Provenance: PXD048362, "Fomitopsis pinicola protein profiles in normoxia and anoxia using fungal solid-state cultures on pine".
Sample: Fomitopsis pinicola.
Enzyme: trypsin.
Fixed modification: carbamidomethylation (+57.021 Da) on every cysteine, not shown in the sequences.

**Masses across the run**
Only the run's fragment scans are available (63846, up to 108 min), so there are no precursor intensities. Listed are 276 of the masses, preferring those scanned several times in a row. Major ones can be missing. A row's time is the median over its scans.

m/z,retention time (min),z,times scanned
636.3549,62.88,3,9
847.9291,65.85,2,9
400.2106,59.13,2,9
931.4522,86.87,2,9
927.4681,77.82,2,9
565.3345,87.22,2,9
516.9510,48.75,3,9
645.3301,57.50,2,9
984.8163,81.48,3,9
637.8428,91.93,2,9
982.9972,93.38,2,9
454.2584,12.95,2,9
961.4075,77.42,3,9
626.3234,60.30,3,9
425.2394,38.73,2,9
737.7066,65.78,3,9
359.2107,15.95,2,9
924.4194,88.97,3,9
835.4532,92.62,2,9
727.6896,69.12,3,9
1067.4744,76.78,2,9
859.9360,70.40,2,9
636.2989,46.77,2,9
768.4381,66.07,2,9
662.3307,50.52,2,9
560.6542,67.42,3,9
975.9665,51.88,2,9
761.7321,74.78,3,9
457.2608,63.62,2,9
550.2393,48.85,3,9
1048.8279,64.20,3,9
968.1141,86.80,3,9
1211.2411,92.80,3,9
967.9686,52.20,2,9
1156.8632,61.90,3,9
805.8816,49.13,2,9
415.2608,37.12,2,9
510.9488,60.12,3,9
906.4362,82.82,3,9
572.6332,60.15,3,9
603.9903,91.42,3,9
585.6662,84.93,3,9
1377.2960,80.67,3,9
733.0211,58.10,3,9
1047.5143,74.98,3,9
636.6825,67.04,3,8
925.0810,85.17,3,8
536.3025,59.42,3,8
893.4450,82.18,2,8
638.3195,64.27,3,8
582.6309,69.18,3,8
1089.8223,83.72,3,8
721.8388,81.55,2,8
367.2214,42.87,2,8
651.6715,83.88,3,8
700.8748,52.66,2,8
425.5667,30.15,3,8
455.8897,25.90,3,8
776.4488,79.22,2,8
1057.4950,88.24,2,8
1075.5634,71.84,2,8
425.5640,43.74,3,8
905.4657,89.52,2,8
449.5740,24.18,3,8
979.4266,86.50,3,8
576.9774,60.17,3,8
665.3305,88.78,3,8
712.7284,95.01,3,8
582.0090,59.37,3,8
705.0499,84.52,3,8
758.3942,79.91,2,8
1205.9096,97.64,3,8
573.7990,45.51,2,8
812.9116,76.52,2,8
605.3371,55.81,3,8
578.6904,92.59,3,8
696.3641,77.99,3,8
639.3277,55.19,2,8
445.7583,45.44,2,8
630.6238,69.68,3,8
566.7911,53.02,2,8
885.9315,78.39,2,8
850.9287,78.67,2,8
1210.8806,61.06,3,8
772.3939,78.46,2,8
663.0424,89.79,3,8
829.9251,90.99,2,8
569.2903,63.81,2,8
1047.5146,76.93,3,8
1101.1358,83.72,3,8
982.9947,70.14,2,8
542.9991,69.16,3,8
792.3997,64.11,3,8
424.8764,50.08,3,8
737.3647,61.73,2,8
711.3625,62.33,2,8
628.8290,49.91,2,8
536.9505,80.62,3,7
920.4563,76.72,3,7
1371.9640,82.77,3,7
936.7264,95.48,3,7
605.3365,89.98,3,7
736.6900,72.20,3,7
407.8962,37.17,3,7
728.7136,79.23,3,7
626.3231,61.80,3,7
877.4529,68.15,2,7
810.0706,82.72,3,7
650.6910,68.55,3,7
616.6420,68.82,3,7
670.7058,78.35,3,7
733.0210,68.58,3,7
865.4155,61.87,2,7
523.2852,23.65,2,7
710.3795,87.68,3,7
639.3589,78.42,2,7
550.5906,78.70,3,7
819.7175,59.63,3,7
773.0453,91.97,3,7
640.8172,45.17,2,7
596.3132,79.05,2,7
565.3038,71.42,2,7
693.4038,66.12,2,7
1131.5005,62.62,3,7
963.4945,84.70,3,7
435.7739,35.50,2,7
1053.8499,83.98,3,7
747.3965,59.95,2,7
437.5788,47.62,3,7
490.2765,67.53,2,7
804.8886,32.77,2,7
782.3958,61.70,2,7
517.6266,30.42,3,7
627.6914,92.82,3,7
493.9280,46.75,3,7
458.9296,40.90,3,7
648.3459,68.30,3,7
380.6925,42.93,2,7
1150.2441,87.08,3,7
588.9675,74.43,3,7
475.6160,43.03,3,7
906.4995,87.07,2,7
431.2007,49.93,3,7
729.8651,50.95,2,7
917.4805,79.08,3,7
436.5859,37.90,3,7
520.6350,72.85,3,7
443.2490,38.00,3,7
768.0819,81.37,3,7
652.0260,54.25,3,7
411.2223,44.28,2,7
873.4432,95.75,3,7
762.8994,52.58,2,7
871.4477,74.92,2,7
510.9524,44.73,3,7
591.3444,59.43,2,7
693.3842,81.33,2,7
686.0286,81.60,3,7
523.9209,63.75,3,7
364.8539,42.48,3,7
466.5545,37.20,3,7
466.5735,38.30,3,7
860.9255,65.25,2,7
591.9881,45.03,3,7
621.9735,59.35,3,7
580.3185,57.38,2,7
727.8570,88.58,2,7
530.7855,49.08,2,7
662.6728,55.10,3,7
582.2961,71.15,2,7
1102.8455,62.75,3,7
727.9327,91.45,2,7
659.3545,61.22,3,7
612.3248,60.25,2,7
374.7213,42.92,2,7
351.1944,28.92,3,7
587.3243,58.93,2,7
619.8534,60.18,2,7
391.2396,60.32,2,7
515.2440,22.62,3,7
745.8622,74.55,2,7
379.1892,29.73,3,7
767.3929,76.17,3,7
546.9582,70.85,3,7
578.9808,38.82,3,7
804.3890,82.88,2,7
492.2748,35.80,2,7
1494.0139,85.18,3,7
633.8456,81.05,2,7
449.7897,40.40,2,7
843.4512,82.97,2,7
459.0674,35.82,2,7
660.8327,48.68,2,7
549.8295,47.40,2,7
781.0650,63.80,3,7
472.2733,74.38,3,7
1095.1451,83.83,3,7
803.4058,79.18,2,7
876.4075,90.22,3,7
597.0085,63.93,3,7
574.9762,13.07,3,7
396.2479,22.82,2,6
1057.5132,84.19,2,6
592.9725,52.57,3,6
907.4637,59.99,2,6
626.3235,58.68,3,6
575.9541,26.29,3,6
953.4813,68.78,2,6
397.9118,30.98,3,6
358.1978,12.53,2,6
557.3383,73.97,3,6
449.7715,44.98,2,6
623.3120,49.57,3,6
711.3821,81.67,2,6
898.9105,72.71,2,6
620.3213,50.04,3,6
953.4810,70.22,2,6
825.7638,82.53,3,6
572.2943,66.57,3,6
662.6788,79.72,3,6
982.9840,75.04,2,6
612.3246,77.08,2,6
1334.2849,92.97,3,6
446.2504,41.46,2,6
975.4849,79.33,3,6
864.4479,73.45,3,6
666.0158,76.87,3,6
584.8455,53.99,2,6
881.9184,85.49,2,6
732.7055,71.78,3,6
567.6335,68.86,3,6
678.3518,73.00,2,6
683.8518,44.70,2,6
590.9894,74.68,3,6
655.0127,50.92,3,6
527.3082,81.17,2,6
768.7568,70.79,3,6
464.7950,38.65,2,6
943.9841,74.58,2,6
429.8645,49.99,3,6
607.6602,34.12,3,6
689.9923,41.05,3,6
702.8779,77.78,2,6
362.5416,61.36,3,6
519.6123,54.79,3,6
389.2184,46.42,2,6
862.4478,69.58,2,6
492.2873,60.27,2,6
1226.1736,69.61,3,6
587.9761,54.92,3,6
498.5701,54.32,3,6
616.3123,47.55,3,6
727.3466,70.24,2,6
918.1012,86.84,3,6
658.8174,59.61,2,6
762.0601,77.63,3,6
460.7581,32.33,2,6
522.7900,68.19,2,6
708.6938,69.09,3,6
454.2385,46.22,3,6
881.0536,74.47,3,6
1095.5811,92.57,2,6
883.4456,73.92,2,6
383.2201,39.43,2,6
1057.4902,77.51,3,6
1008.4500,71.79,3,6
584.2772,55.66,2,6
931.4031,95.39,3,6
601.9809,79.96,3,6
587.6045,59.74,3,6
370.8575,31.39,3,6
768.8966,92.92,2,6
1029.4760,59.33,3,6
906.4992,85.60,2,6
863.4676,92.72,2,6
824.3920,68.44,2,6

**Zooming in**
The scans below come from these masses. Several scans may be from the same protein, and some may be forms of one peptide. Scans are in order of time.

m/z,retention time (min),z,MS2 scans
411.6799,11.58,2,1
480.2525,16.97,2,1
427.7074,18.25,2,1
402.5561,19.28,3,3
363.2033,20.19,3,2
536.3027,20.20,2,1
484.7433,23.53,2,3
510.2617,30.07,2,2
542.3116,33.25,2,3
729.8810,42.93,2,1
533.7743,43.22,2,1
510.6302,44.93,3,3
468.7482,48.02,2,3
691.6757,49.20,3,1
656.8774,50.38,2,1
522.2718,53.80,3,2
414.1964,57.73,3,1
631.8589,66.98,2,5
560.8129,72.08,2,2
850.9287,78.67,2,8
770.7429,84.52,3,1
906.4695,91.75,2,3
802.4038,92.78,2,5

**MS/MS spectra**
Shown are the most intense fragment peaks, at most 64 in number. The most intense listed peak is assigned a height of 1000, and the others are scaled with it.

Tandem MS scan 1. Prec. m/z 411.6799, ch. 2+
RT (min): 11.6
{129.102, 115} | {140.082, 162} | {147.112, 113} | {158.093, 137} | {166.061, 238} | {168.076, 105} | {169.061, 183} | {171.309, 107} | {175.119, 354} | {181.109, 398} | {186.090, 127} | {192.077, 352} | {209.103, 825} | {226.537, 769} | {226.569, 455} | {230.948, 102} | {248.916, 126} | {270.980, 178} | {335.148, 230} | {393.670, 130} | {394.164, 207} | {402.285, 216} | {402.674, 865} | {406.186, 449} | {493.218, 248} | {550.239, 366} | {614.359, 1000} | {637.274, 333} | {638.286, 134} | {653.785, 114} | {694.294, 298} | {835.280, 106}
Candidate sequences:
  QGSGSACR (0.99)
Ion assignments: 175.119 y1 +R, 335.148 y2 +C, 406.186 y3 +A, 493.218 y4 +S, 550.239 y5 +G, 637.274 y6 +S, 694.294 y7 +G, 186.090 b2 +QG, 168.076 b2-H2O, 169.061 b2-NH3, 158.093 a2, 402.674 precursor-H2O++

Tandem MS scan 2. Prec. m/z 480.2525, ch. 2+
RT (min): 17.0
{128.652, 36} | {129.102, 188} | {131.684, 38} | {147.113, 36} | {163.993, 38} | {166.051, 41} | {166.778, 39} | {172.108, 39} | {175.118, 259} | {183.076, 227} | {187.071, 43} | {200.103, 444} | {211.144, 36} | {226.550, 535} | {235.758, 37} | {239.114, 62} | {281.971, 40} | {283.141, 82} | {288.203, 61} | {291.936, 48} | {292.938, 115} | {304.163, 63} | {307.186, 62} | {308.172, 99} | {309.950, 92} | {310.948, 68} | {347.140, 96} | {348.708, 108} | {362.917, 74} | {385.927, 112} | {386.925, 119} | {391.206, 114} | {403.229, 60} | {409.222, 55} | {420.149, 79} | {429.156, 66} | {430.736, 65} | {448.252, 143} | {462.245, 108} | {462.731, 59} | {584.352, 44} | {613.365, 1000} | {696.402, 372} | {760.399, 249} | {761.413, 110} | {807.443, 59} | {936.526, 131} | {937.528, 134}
Candidate sequences:
  AQM[+15.9949]PIVER (0.99)
Ion assignments: 175.118 y1 +R, 304.163 y2 +E, 403.229 y3 +V, 613.365 y5 +PI, 307.186 y5++, 760.399 y6 +M[+15.9949], 200.103 b2 +AQ, 347.140 b3 +M[+15.9949], 696.402 y6-CH4SO, 183.076 b2-NH3, 283.141 b3-CH4SO, 172.108 a2, 448.252 precursor-CH4SO++, 211.144 internal PI

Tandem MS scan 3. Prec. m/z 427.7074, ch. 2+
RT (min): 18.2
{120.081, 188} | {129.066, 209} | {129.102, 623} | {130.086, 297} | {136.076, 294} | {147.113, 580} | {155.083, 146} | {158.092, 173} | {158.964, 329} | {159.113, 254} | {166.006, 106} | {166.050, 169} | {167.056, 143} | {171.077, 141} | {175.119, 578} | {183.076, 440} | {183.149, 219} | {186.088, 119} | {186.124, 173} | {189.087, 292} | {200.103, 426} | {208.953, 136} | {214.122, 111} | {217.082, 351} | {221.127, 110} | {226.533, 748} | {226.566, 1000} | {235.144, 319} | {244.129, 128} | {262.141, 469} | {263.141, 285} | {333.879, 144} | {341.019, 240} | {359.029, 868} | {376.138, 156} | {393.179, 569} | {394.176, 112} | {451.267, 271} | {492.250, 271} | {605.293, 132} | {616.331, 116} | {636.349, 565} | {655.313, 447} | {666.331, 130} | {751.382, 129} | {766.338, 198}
Candidate sequences:
  AQYVMDK (0.99)
Ion assignments: 147.113 y1 +K, 262.141 y2 +D, 393.179 y3 +M, 492.250 y4 +V, 655.313 y5 +Y, 200.103 b2 +AQ, 129.102 y1-H2O, 130.086 y1-NH3, 244.129 y2-H2O, 766.338 y6-NH3, 183.076 b2-NH3, 136.076 immonium Y

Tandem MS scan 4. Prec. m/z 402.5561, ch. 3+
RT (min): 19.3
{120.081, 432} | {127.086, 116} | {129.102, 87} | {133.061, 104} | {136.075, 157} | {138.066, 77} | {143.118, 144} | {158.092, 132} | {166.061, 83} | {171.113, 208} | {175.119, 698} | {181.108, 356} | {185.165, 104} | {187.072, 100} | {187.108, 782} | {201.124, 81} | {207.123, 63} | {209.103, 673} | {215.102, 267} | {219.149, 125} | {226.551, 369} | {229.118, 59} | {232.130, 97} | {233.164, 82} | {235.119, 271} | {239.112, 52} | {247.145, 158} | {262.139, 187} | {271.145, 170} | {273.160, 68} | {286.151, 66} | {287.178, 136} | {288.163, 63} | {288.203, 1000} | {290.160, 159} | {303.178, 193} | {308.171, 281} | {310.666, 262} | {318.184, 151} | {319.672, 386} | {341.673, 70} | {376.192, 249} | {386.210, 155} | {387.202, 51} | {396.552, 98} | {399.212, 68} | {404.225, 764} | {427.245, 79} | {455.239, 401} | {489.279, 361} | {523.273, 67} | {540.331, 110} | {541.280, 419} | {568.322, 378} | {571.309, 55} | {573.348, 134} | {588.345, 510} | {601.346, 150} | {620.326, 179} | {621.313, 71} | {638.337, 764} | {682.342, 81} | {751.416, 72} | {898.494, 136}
Candidate sequences:
  HAVFLPHTAGR (0.99)
Ion assignments: 175.119 y1 +R, 303.178 y3 +AG, 404.225 y4 +T, 541.280 y5 +H, 271.145 y5++, 638.337 y6 +P, 319.672 y6++, 751.416 y7 +L, 898.494 y8 +F, 209.103 b2 +HA, 308.171 b3 +V, 455.239 b4 +F, 568.322 b5 +L, 158.092 y1-NH3, 286.151 y3-NH3, 386.210 y4-H2O, 387.202 y4-NH3, 523.273 y5-H2O, 262.139 y5-H2O++, 620.326 y6-H2O, 621.313 y6-NH3, 310.666 y6-H2O++, 290.160 b3-H2O, 181.108 a2, 427.245 a4, 540.331 a5, 396.552 precursor-H2O+++, 143.118 internal AV-CO, 171.113 internal AV, 207.123 internal PH-CO, 219.149 internal VF-CO, 235.119 internal PH, 239.112 internal HT, 247.145 internal VF, 318.184 internal AVF, 120.081 immonium F

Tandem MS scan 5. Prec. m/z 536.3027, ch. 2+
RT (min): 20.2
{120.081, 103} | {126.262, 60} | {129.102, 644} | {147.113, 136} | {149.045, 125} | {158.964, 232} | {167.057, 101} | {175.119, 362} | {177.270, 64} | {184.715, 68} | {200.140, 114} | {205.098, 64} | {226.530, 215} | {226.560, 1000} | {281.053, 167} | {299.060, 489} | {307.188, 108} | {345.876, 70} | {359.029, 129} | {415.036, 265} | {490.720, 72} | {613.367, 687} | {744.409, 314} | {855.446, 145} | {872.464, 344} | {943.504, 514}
Compared with scan 2, the neutral mass is about 112.10 Da heavier. Shared peaks include that scan's y1, y5 and y5++.
Candidate sequences:
  KAQMPIVER (0.99)
Ion assignments: 175.119 y1 +R, 613.367 y5, 307.188 y5++, 744.409 y6 +M, 872.464 y7 +Q, 943.504 y8 +A, 200.140 b2 +KA, 855.446 y7-NH3

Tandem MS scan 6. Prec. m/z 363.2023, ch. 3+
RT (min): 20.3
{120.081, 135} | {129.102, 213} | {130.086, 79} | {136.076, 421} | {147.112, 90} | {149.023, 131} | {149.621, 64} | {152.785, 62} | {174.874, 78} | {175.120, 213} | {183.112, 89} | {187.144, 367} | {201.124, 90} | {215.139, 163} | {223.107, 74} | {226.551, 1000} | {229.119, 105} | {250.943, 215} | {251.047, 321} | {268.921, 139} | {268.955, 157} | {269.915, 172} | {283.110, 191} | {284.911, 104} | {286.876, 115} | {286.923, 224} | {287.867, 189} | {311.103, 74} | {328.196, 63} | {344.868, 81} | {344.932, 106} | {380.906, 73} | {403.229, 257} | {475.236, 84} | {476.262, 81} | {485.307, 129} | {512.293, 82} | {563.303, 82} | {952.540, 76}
Compared with scan 2, this peptide measures about 128.09 Da heavier. Shared peaks include that scan's y1 and y3. Moved by the same mass: scan 2's b2 to 328.196 (b3 here), b3 to 475.236 (b4 here).
Candidate sequences:
  KAQM[+15.9949]PIVER (0.90)
Ion assignments: 175.120 y1 +R, 403.229 y3 +VE, 328.196 b3 +KAQ, 475.236 b4 +M[+15.9949], 183.112 b2-NH3, 229.119 b4-H2O++

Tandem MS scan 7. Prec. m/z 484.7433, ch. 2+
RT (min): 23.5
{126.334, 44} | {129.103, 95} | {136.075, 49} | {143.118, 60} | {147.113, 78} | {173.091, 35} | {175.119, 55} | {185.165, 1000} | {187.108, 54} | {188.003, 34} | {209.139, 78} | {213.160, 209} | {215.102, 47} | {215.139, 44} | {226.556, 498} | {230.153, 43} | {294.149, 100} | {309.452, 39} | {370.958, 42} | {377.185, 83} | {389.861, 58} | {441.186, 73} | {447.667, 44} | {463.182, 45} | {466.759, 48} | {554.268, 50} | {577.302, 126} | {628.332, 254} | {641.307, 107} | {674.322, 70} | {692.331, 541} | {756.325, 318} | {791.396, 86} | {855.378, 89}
Candidate sequences:
  LVDSLM[+15.9949]M[+15.9949]K (0.99)
Ion assignments: 147.113 y1 +K, 294.149 y2 +M[+15.9949], 441.186 y3 +M[+15.9949], 554.268 y4 +L, 641.307 y5 +S, 756.325 y6 +D, 213.160 b2 +LV, 129.103 y1-H2O, 230.153 y2-CH4SO, 377.185 y3-CH4SO, 577.302 y5-CH4SO, 692.331 y6-CH4SO, 791.396 y7-CH4SO, 185.165 a2, 187.108 internal VD-CO, 215.102 internal VD

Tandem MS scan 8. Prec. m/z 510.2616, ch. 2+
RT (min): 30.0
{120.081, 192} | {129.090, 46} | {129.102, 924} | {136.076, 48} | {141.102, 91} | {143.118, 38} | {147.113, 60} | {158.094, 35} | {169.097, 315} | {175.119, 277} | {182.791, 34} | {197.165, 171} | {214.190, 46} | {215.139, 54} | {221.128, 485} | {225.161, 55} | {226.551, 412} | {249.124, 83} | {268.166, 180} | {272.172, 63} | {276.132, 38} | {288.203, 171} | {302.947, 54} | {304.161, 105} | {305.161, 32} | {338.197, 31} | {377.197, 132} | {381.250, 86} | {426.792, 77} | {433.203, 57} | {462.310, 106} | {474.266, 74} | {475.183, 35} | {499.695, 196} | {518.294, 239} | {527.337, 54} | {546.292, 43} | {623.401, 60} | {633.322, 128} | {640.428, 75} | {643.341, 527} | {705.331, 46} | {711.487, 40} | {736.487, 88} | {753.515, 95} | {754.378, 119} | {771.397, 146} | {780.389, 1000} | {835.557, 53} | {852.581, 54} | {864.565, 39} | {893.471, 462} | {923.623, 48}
Candidate sequences:
  TFQPIEER (0.99)
Ion assignments: 175.119 y1 +R, 304.161 y2 +E, 433.203 y3 +E, 546.292 y4 +I, 643.341 y5 +P, 771.397 y6 +Q, 249.124 b2 +TF, 158.094 y1-NH3, 754.378 y6-NH3, 377.197 y6-H2O++, 221.128 a2, 120.081 immonium F

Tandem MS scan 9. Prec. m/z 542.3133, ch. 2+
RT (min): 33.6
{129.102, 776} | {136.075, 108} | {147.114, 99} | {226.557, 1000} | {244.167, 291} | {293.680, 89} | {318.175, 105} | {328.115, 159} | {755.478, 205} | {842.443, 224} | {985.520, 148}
Candidate sequences:
  KIYTFLNGK (0.90)
Ion assignments: 147.114 y1 +K, 318.175 y3 +NG, 842.443 y7, 129.102 y1-H2O, 136.075 immonium Y

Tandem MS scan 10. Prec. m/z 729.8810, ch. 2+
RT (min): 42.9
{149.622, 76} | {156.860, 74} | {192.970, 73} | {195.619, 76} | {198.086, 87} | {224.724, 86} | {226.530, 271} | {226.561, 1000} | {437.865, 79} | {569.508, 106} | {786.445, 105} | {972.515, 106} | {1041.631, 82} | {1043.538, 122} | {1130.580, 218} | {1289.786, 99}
Candidate sequences:
  VTQSADANEIAALR (0.90)
Ion assignments: 786.445 y7, 972.515 y9 +DA, 1043.538 y10 +A, 1130.580 y11 +S

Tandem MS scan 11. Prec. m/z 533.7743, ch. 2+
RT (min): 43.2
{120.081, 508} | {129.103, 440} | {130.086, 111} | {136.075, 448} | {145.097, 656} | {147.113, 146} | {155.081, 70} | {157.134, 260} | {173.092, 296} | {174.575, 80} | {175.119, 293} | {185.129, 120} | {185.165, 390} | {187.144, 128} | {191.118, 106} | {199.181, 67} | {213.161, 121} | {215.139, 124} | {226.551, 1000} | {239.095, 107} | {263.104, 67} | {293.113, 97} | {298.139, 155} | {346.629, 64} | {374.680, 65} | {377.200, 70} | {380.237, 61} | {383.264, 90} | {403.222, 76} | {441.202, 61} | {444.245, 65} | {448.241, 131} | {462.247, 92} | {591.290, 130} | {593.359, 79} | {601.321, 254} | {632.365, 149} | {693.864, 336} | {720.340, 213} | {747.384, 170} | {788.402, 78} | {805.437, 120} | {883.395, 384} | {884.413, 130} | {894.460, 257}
Candidate sequences:
  TAFDALATEK (0.99)
Ion assignments: 147.113 y1 +K, 377.200 y3 +TE, 448.241 y4 +A, 632.365 y6 +AL, 747.384 y7 +D, 894.460 y8 +F, 173.092 b2 +TA, 129.103 y1-H2O, 130.086 y1-NH3, 155.081 b2-H2O, 145.097 a2, 120.081 immonium F

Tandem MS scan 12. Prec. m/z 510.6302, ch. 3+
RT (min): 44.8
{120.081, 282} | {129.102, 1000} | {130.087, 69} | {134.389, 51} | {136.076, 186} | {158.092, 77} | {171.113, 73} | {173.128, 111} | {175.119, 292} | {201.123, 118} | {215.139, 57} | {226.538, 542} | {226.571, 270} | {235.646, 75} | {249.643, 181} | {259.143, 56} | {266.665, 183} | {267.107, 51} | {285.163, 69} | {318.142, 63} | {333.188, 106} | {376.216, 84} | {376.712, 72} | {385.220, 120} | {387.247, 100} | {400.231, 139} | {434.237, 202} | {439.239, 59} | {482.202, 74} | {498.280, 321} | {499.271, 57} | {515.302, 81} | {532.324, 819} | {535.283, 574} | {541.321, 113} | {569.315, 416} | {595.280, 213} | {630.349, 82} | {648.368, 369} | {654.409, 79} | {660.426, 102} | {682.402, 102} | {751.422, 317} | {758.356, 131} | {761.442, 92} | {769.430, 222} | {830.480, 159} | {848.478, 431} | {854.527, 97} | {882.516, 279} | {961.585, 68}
Candidate sequences:
  RVNQAISLLTTGTR (0.99)
Ion assignments: 175.119 y1 +R, 333.188 y3 +GT, 434.237 y4 +T, 535.283 y5 +T, 648.368 y6 +L, 761.442 y7 +L, 848.478 y8 +S, 498.280 b4, 249.643 b4++, 569.315 b5 +A, 285.163 b5++, 682.402 b6 +I, 769.430 b7 +S, 385.220 b7++, 882.516 b8 +L, 158.092 y1-NH3, 259.143 y2-NH3, 630.349 y6-H2O, 830.480 y8-H2O, 120.081 b2-NH3++, 751.422 b7-H2O, 376.216 b7-H2O++, 376.712 b7-NH3++, 541.321 a5, 654.409 a6, 854.527 a8, 173.128 internal IS-CO, 201.123 internal IS, 215.139 internal LT

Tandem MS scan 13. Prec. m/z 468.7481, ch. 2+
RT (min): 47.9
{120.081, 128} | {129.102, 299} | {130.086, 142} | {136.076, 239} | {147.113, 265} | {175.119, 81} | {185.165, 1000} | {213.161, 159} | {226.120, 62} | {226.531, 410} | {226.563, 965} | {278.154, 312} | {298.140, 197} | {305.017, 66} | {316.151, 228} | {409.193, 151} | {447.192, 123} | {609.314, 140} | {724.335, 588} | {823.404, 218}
Against scan 7, this peptide measures about 31.99 Da lighter. Recurring here: that scan's b2 and y1. Moved by the same mass: scan 7's y3 to 409.193, y5 to 609.314, y6 to 724.335.
Candidate sequences:
  LVDSLMMK (0.99)
Ion assignments: 147.113 y1 +K, 278.154 y2 +M, 409.193 y3 +M, 609.314 y5 +SL, 724.335 y6 +D, 823.404 y7 +V, 213.161 b2 +LV, 129.102 y1-H2O, 130.086 y1-NH3, 185.165 a2, 298.140 internal DSL-H2O, 316.151 internal DSL, 447.192 internal DSLM

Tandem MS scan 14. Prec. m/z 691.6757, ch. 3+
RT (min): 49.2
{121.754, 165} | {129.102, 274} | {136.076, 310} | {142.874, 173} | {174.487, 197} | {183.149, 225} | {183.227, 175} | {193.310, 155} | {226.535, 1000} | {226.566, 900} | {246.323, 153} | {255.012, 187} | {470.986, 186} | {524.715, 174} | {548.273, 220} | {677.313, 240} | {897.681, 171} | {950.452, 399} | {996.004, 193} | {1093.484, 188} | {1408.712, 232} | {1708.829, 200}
Candidate sequences:
  LPTESHPFTISSVEGQDTK (0.60)
Ion assignments: 548.273 y5, 677.313 y6 +E, 950.452 y9 +SSV, 1408.712 y13, 129.102 y1-H2O, 183.149 a2

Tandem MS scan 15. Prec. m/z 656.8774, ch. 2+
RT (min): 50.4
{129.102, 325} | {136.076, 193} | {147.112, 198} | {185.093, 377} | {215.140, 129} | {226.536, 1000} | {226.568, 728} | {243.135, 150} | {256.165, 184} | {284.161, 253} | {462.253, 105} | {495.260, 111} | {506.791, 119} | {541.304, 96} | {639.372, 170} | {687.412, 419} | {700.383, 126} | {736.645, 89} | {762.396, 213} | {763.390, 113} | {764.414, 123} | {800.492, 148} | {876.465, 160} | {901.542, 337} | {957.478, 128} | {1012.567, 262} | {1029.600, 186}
Candidate sequences:
  [+42.0106]-AAVQTLPKDLSK (0.99)
Ion assignments: 147.112 y1 +K, 462.253 y4 +DLS, 687.412 y6 +PK, 800.492 y7 +L, 901.542 y8 +T, 1029.600 y9 +Q, 185.093 b2 +[+42.0106]-AA, 284.161 b3 +V, 129.102 y1-H2O, 1012.567 y9-NH3, 506.791 y9-NH3++, 495.260 b5-H2O, 256.165 a3, 215.140 internal TL, 541.304 internal PKDLS

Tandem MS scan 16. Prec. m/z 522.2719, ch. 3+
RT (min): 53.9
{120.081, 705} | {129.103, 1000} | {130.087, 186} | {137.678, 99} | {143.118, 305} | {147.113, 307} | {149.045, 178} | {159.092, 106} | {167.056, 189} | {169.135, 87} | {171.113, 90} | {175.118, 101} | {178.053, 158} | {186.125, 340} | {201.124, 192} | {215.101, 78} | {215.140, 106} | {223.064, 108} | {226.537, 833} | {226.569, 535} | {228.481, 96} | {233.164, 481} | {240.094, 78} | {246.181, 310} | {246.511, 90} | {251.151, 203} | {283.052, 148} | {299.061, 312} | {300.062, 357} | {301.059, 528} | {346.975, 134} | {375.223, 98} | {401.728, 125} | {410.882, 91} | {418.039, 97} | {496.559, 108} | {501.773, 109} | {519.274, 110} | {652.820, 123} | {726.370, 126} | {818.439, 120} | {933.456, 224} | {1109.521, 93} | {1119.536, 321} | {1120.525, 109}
Candidate sequences:
  LFGKWDTQDVEVK (0.99)
Ion assignments: 147.113 y1 +K, 246.181 y2 +V, 375.223 y3 +E, 818.439 y7, 933.456 y8 +D, 1119.536 y9 +W, 652.820 y11++ +GK, 726.370 y12++ +F, 129.103 y1-H2O, 130.087 y1-NH3, 233.164 a2, 519.274 internal FGKW, 120.081 immonium F, 159.092 immonium W

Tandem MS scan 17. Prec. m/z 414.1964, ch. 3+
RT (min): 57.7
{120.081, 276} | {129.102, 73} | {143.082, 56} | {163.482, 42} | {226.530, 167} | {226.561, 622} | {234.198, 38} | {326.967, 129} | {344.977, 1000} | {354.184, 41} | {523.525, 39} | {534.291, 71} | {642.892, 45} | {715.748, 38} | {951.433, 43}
Candidate sequences:
  AAFDEFTHFR (0.90)
Ion assignments: 354.184 y5++, 951.433 y7 +DE, 143.082 b2 +AA, 120.081 immonium F

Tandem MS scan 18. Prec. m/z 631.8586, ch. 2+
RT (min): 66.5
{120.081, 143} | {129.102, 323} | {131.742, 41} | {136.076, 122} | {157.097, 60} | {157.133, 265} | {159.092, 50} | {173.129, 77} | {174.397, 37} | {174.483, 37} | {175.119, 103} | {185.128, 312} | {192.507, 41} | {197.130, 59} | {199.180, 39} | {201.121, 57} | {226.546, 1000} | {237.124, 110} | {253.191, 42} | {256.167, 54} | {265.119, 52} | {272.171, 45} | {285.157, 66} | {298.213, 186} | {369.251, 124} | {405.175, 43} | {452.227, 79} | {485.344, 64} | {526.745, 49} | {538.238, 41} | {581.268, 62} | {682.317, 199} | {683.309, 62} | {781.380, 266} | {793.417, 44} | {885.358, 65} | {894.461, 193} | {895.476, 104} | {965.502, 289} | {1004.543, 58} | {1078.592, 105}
Candidate sequences:
  AIIALVTEYNR (0.99)
Ion assignments: 175.119 y1 +R, 452.227 y3 +YN, 581.268 y4 +E, 682.317 y5 +T, 781.380 y6 +V, 894.461 y7 +L, 965.502 y8 +A, 1078.592 y9 +I, 185.128 b2 +AI, 298.213 b3 +I, 369.251 b4 +A, 157.133 a2, 136.076 immonium Y

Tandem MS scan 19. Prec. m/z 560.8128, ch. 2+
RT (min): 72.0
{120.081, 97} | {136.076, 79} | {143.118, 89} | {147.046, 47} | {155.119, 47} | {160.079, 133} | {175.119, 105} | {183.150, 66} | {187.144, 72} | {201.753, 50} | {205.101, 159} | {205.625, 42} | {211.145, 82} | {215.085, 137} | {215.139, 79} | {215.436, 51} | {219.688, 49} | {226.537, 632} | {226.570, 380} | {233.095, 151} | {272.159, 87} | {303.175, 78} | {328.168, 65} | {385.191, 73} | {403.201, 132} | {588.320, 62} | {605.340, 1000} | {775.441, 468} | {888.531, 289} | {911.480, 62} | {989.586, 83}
Candidate sequences:
  MTIGIPLYGR (0.99)
Ion assignments: 175.119 y1 +R, 605.340 y5, 303.175 y5++, 775.441 y7 +GI, 888.531 y8 +I, 989.586 y9 +T, 233.095 b2 +MT, 403.201 b4 +IG, 588.320 y5-NH3, 215.085 b2-H2O, 328.168 b3-H2O, 385.191 b4-H2O, 205.101 a2, 183.150 internal IP-CO, 187.144 internal TI-CO, 211.145 internal IP, 215.139 internal TI, 272.159 internal TIG, 136.076 immonium Y

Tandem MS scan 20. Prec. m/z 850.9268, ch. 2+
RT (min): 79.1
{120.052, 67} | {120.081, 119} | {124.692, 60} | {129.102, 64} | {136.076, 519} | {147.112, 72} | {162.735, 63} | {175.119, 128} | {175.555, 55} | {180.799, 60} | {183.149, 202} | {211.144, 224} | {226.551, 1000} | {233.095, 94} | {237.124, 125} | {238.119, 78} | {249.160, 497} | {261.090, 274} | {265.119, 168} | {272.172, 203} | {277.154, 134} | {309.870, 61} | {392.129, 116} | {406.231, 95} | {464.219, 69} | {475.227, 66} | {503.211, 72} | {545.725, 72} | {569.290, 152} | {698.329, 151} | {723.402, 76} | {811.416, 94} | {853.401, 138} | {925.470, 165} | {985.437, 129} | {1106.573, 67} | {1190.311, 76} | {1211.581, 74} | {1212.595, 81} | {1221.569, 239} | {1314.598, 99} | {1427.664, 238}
Candidate sequences: no peptide assigned

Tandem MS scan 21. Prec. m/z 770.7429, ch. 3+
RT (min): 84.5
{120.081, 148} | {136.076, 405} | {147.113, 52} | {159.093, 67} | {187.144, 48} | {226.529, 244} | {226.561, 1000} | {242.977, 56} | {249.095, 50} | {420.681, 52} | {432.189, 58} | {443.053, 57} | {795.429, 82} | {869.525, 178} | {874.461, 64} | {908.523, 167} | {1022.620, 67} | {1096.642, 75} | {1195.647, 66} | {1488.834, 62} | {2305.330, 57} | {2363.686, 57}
Candidate sequences:
  AGYGTILFFEDQVPVRELQK (0.60)
Ion assignments: 147.113 y1 +K, 869.525 y7, 1096.642 y9 +QV, 874.461 y14++, 432.189 b5-H2O, 120.081 immonium F, 136.076 immonium Y

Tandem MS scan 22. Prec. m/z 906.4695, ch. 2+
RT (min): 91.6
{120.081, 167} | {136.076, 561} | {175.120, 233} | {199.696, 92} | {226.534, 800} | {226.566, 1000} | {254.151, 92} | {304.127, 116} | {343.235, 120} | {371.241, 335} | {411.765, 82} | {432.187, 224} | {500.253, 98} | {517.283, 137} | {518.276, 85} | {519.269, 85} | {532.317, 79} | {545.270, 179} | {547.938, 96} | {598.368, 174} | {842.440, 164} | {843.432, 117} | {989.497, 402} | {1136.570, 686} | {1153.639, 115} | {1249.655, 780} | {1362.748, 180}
Candidate sequences:
  AGYGTILFFEDQVPVR (0.99)
Ion assignments: 175.120 y1 +R, 371.241 y3 +PV, 598.368 y5 +QV, 842.440 y7 +ED, 989.497 y8 +F, 1136.570 y9 +F, 1249.655 y10 +L, 1362.748 y11 +I, 432.187 b5-H2O, 545.270 b6-H2O, 120.081 immonium F, 136.076 immonium Y

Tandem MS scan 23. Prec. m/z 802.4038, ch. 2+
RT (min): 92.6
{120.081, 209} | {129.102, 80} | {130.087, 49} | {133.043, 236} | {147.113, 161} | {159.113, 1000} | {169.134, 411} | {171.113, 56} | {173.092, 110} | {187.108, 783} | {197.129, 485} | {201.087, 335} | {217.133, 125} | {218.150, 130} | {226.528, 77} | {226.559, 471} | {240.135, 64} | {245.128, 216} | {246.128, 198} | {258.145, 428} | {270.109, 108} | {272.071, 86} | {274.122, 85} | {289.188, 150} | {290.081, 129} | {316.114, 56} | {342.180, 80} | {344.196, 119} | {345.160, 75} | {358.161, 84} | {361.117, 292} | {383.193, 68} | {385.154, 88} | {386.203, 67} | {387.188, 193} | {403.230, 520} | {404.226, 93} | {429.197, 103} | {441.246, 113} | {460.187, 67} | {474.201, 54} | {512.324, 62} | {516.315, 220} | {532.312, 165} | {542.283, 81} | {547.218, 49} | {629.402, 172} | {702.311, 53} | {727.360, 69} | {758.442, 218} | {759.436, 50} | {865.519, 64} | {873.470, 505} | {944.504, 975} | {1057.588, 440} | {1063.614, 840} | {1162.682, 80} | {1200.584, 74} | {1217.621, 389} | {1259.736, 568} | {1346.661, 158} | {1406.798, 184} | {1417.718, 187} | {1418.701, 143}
Candidate sequences:
  SVAECLADELINAAK (0.99)
Ion assignments: 147.113 y1 +K, 218.150 y2 +A, 289.188 y3 +A, 403.230 y4 +N, 516.315 y5 +I, 629.402 y6 +L, 758.442 y7 +E, 873.470 y8 +D, 944.504 y9 +A, 1057.588 y10 +L, 1217.621 y11 +C, 1346.661 y12 +E, 187.108 b2 +SV, 258.145 b3 +A, 387.188 b4 +E, 547.218 b5 +C, 129.102 y1-H2O, 130.087 y1-NH3, 386.203 y4-NH3, 1200.584 y11-NH3, 240.135 b3-H2O, 159.113 a2, 171.113 internal VA, 173.092 internal AE-CO, 201.087 internal AE, 246.128 internal CL-CO, 272.071 internal EC-H2O, 274.122 internal CL, 290.081 internal EC, 316.114 internal ADE, 345.160 internal CLA, 358.161 internal DEL, 361.117 internal AEC, 429.197 internal LADE, 460.187 internal VAEC, 474.201 internal AECL, 133.043 immonium C(cam)
Probable second peptide in the scan: VPFPVPTTYITVLR/2 at m/z 801.97, with 197.129 b2, 344.196 b3, 865.519 y7, 1063.614 y9, 1162.682 y10, 1259.736 y11, 1406.798 y12

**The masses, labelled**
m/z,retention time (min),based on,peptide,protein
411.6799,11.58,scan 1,QGSGSACR,Diphosphomevalonate decarboxylase (S8EHV4)
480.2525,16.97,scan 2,AQM[+15.9949]PIVER,Small ribosomal subunit protein uS7 domain-containing protein (S8ECD5)
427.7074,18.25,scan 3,AQYVMDK,GH18 domain-containing protein (S8FD57)
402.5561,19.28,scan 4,HAVFLPHTAGR,Small ribosomal subunit protein uS7 domain-containing protein (S8ECD5)
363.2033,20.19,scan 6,KAQM[+15.9949]PIVER,Small ribosomal subunit protein uS7 domain-containing protein (S8ECD5)
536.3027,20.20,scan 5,KAQMPIVER,Small ribosomal subunit protein uS7 domain-containing protein (S8ECD5)
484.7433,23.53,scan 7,LVDSLM[+15.9949]M[+15.9949]K,Small ribosomal subunit protein uS7 domain-containing protein (S8ECD5)
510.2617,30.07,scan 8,TFQPIEER,Nitroreductase domain-containing protein (S8DVH2)
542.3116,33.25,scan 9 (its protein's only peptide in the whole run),KIYTFLNGK,NADH dehydrogenase subunit 5 C-terminal domain-containing protein (A0A165KDX4) (rests on one peptide)
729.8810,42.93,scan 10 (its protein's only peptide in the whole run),VTQSADANEIAALR,Fe2OG dioxygenase domain-containing protein (S8DRS2) (rests on one peptide)
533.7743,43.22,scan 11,TAFDALATEK,GH18 domain-containing protein (S8FD57)
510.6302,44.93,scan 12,RVNQAISLLTTGTR,Small ribosomal subunit protein uS7 domain-containing protein (S8ECD5)
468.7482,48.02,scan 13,LVDSLMMK,Small ribosomal subunit protein uS7 domain-containing protein (S8ECD5)
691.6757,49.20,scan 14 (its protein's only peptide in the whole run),LPTESHPFTISSVEGQDTK (uncertain),"ferric-chelate reductase (NADPH) (S8DSV8), if the peptide is right (rests on one peptide)"
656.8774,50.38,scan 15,[+42.0106]-AAVQTLPKDLSK,Small ribosomal subunit protein uS7 domain-containing protein (S8ECD5)
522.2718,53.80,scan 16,LFGKWDTQDVEVK,Small ribosomal subunit protein uS7 domain-containing protein (S8ECD5)
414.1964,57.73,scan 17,AAFDEFTHFR,Aldehyde dehydrogenase (S8DP25)
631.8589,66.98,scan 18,AIIALVTEYNR,Diphosphomevalonate decarboxylase (S8EHV4)
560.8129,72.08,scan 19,MTIGIPLYGR,GH18 domain-containing protein (S8FD57)
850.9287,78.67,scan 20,not assigned,-
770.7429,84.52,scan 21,AGYGTILFFEDQVPVRELQK (uncertain),"Nitroreductase domain-containing protein (S8DVH2), if the peptide is right"
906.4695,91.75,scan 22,AGYGTILFFEDQVPVR,Nitroreductase domain-containing protein (S8DVH2)
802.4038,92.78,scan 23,SVAECLADELINAAK,Small ribosomal subunit protein uS7 domain-containing protein (S8ECD5)

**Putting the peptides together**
- Scans 1 and 18: 2 peptides of Diphosphomevalonate decarboxylase (FOMPIDRAFT_1140388, S8EHV4, Fomitopsis schrenkii). These scans cover residues 152-159 and 281-291 of its 401 residues.
- Scans 2, 4, 5, 6, 7, 12, 13, 15, 16 and 23: 8 peptides of Small ribosomal subunit protein uS7 domain-containing protein (FOMPIDRAFT_1022768, S8ECD5, Fomitopsis schrenkii). These scans cover residues 2-13, 20-32, 44-54, 62-78, 145-158 and 167-181 of its 203 residues.
- Scans 3, 11 and 19: 3 peptides of GH18 domain-containing protein (FOMPIDRAFT_40309, S8FD57, Fomitopsis schrenkii). These scans cover residues 203-212, 294-303 and 372-378 of its 509 residues.
- Scans 8 and 22: 2 peptides of Nitroreductase domain-containing protein (FOMPIDRAFT_1025316, S8DVH2, Fomitopsis schrenkii). These scans cover residues 127-142 and 223-230 of its 236 residues. Scan 21 may belong here too.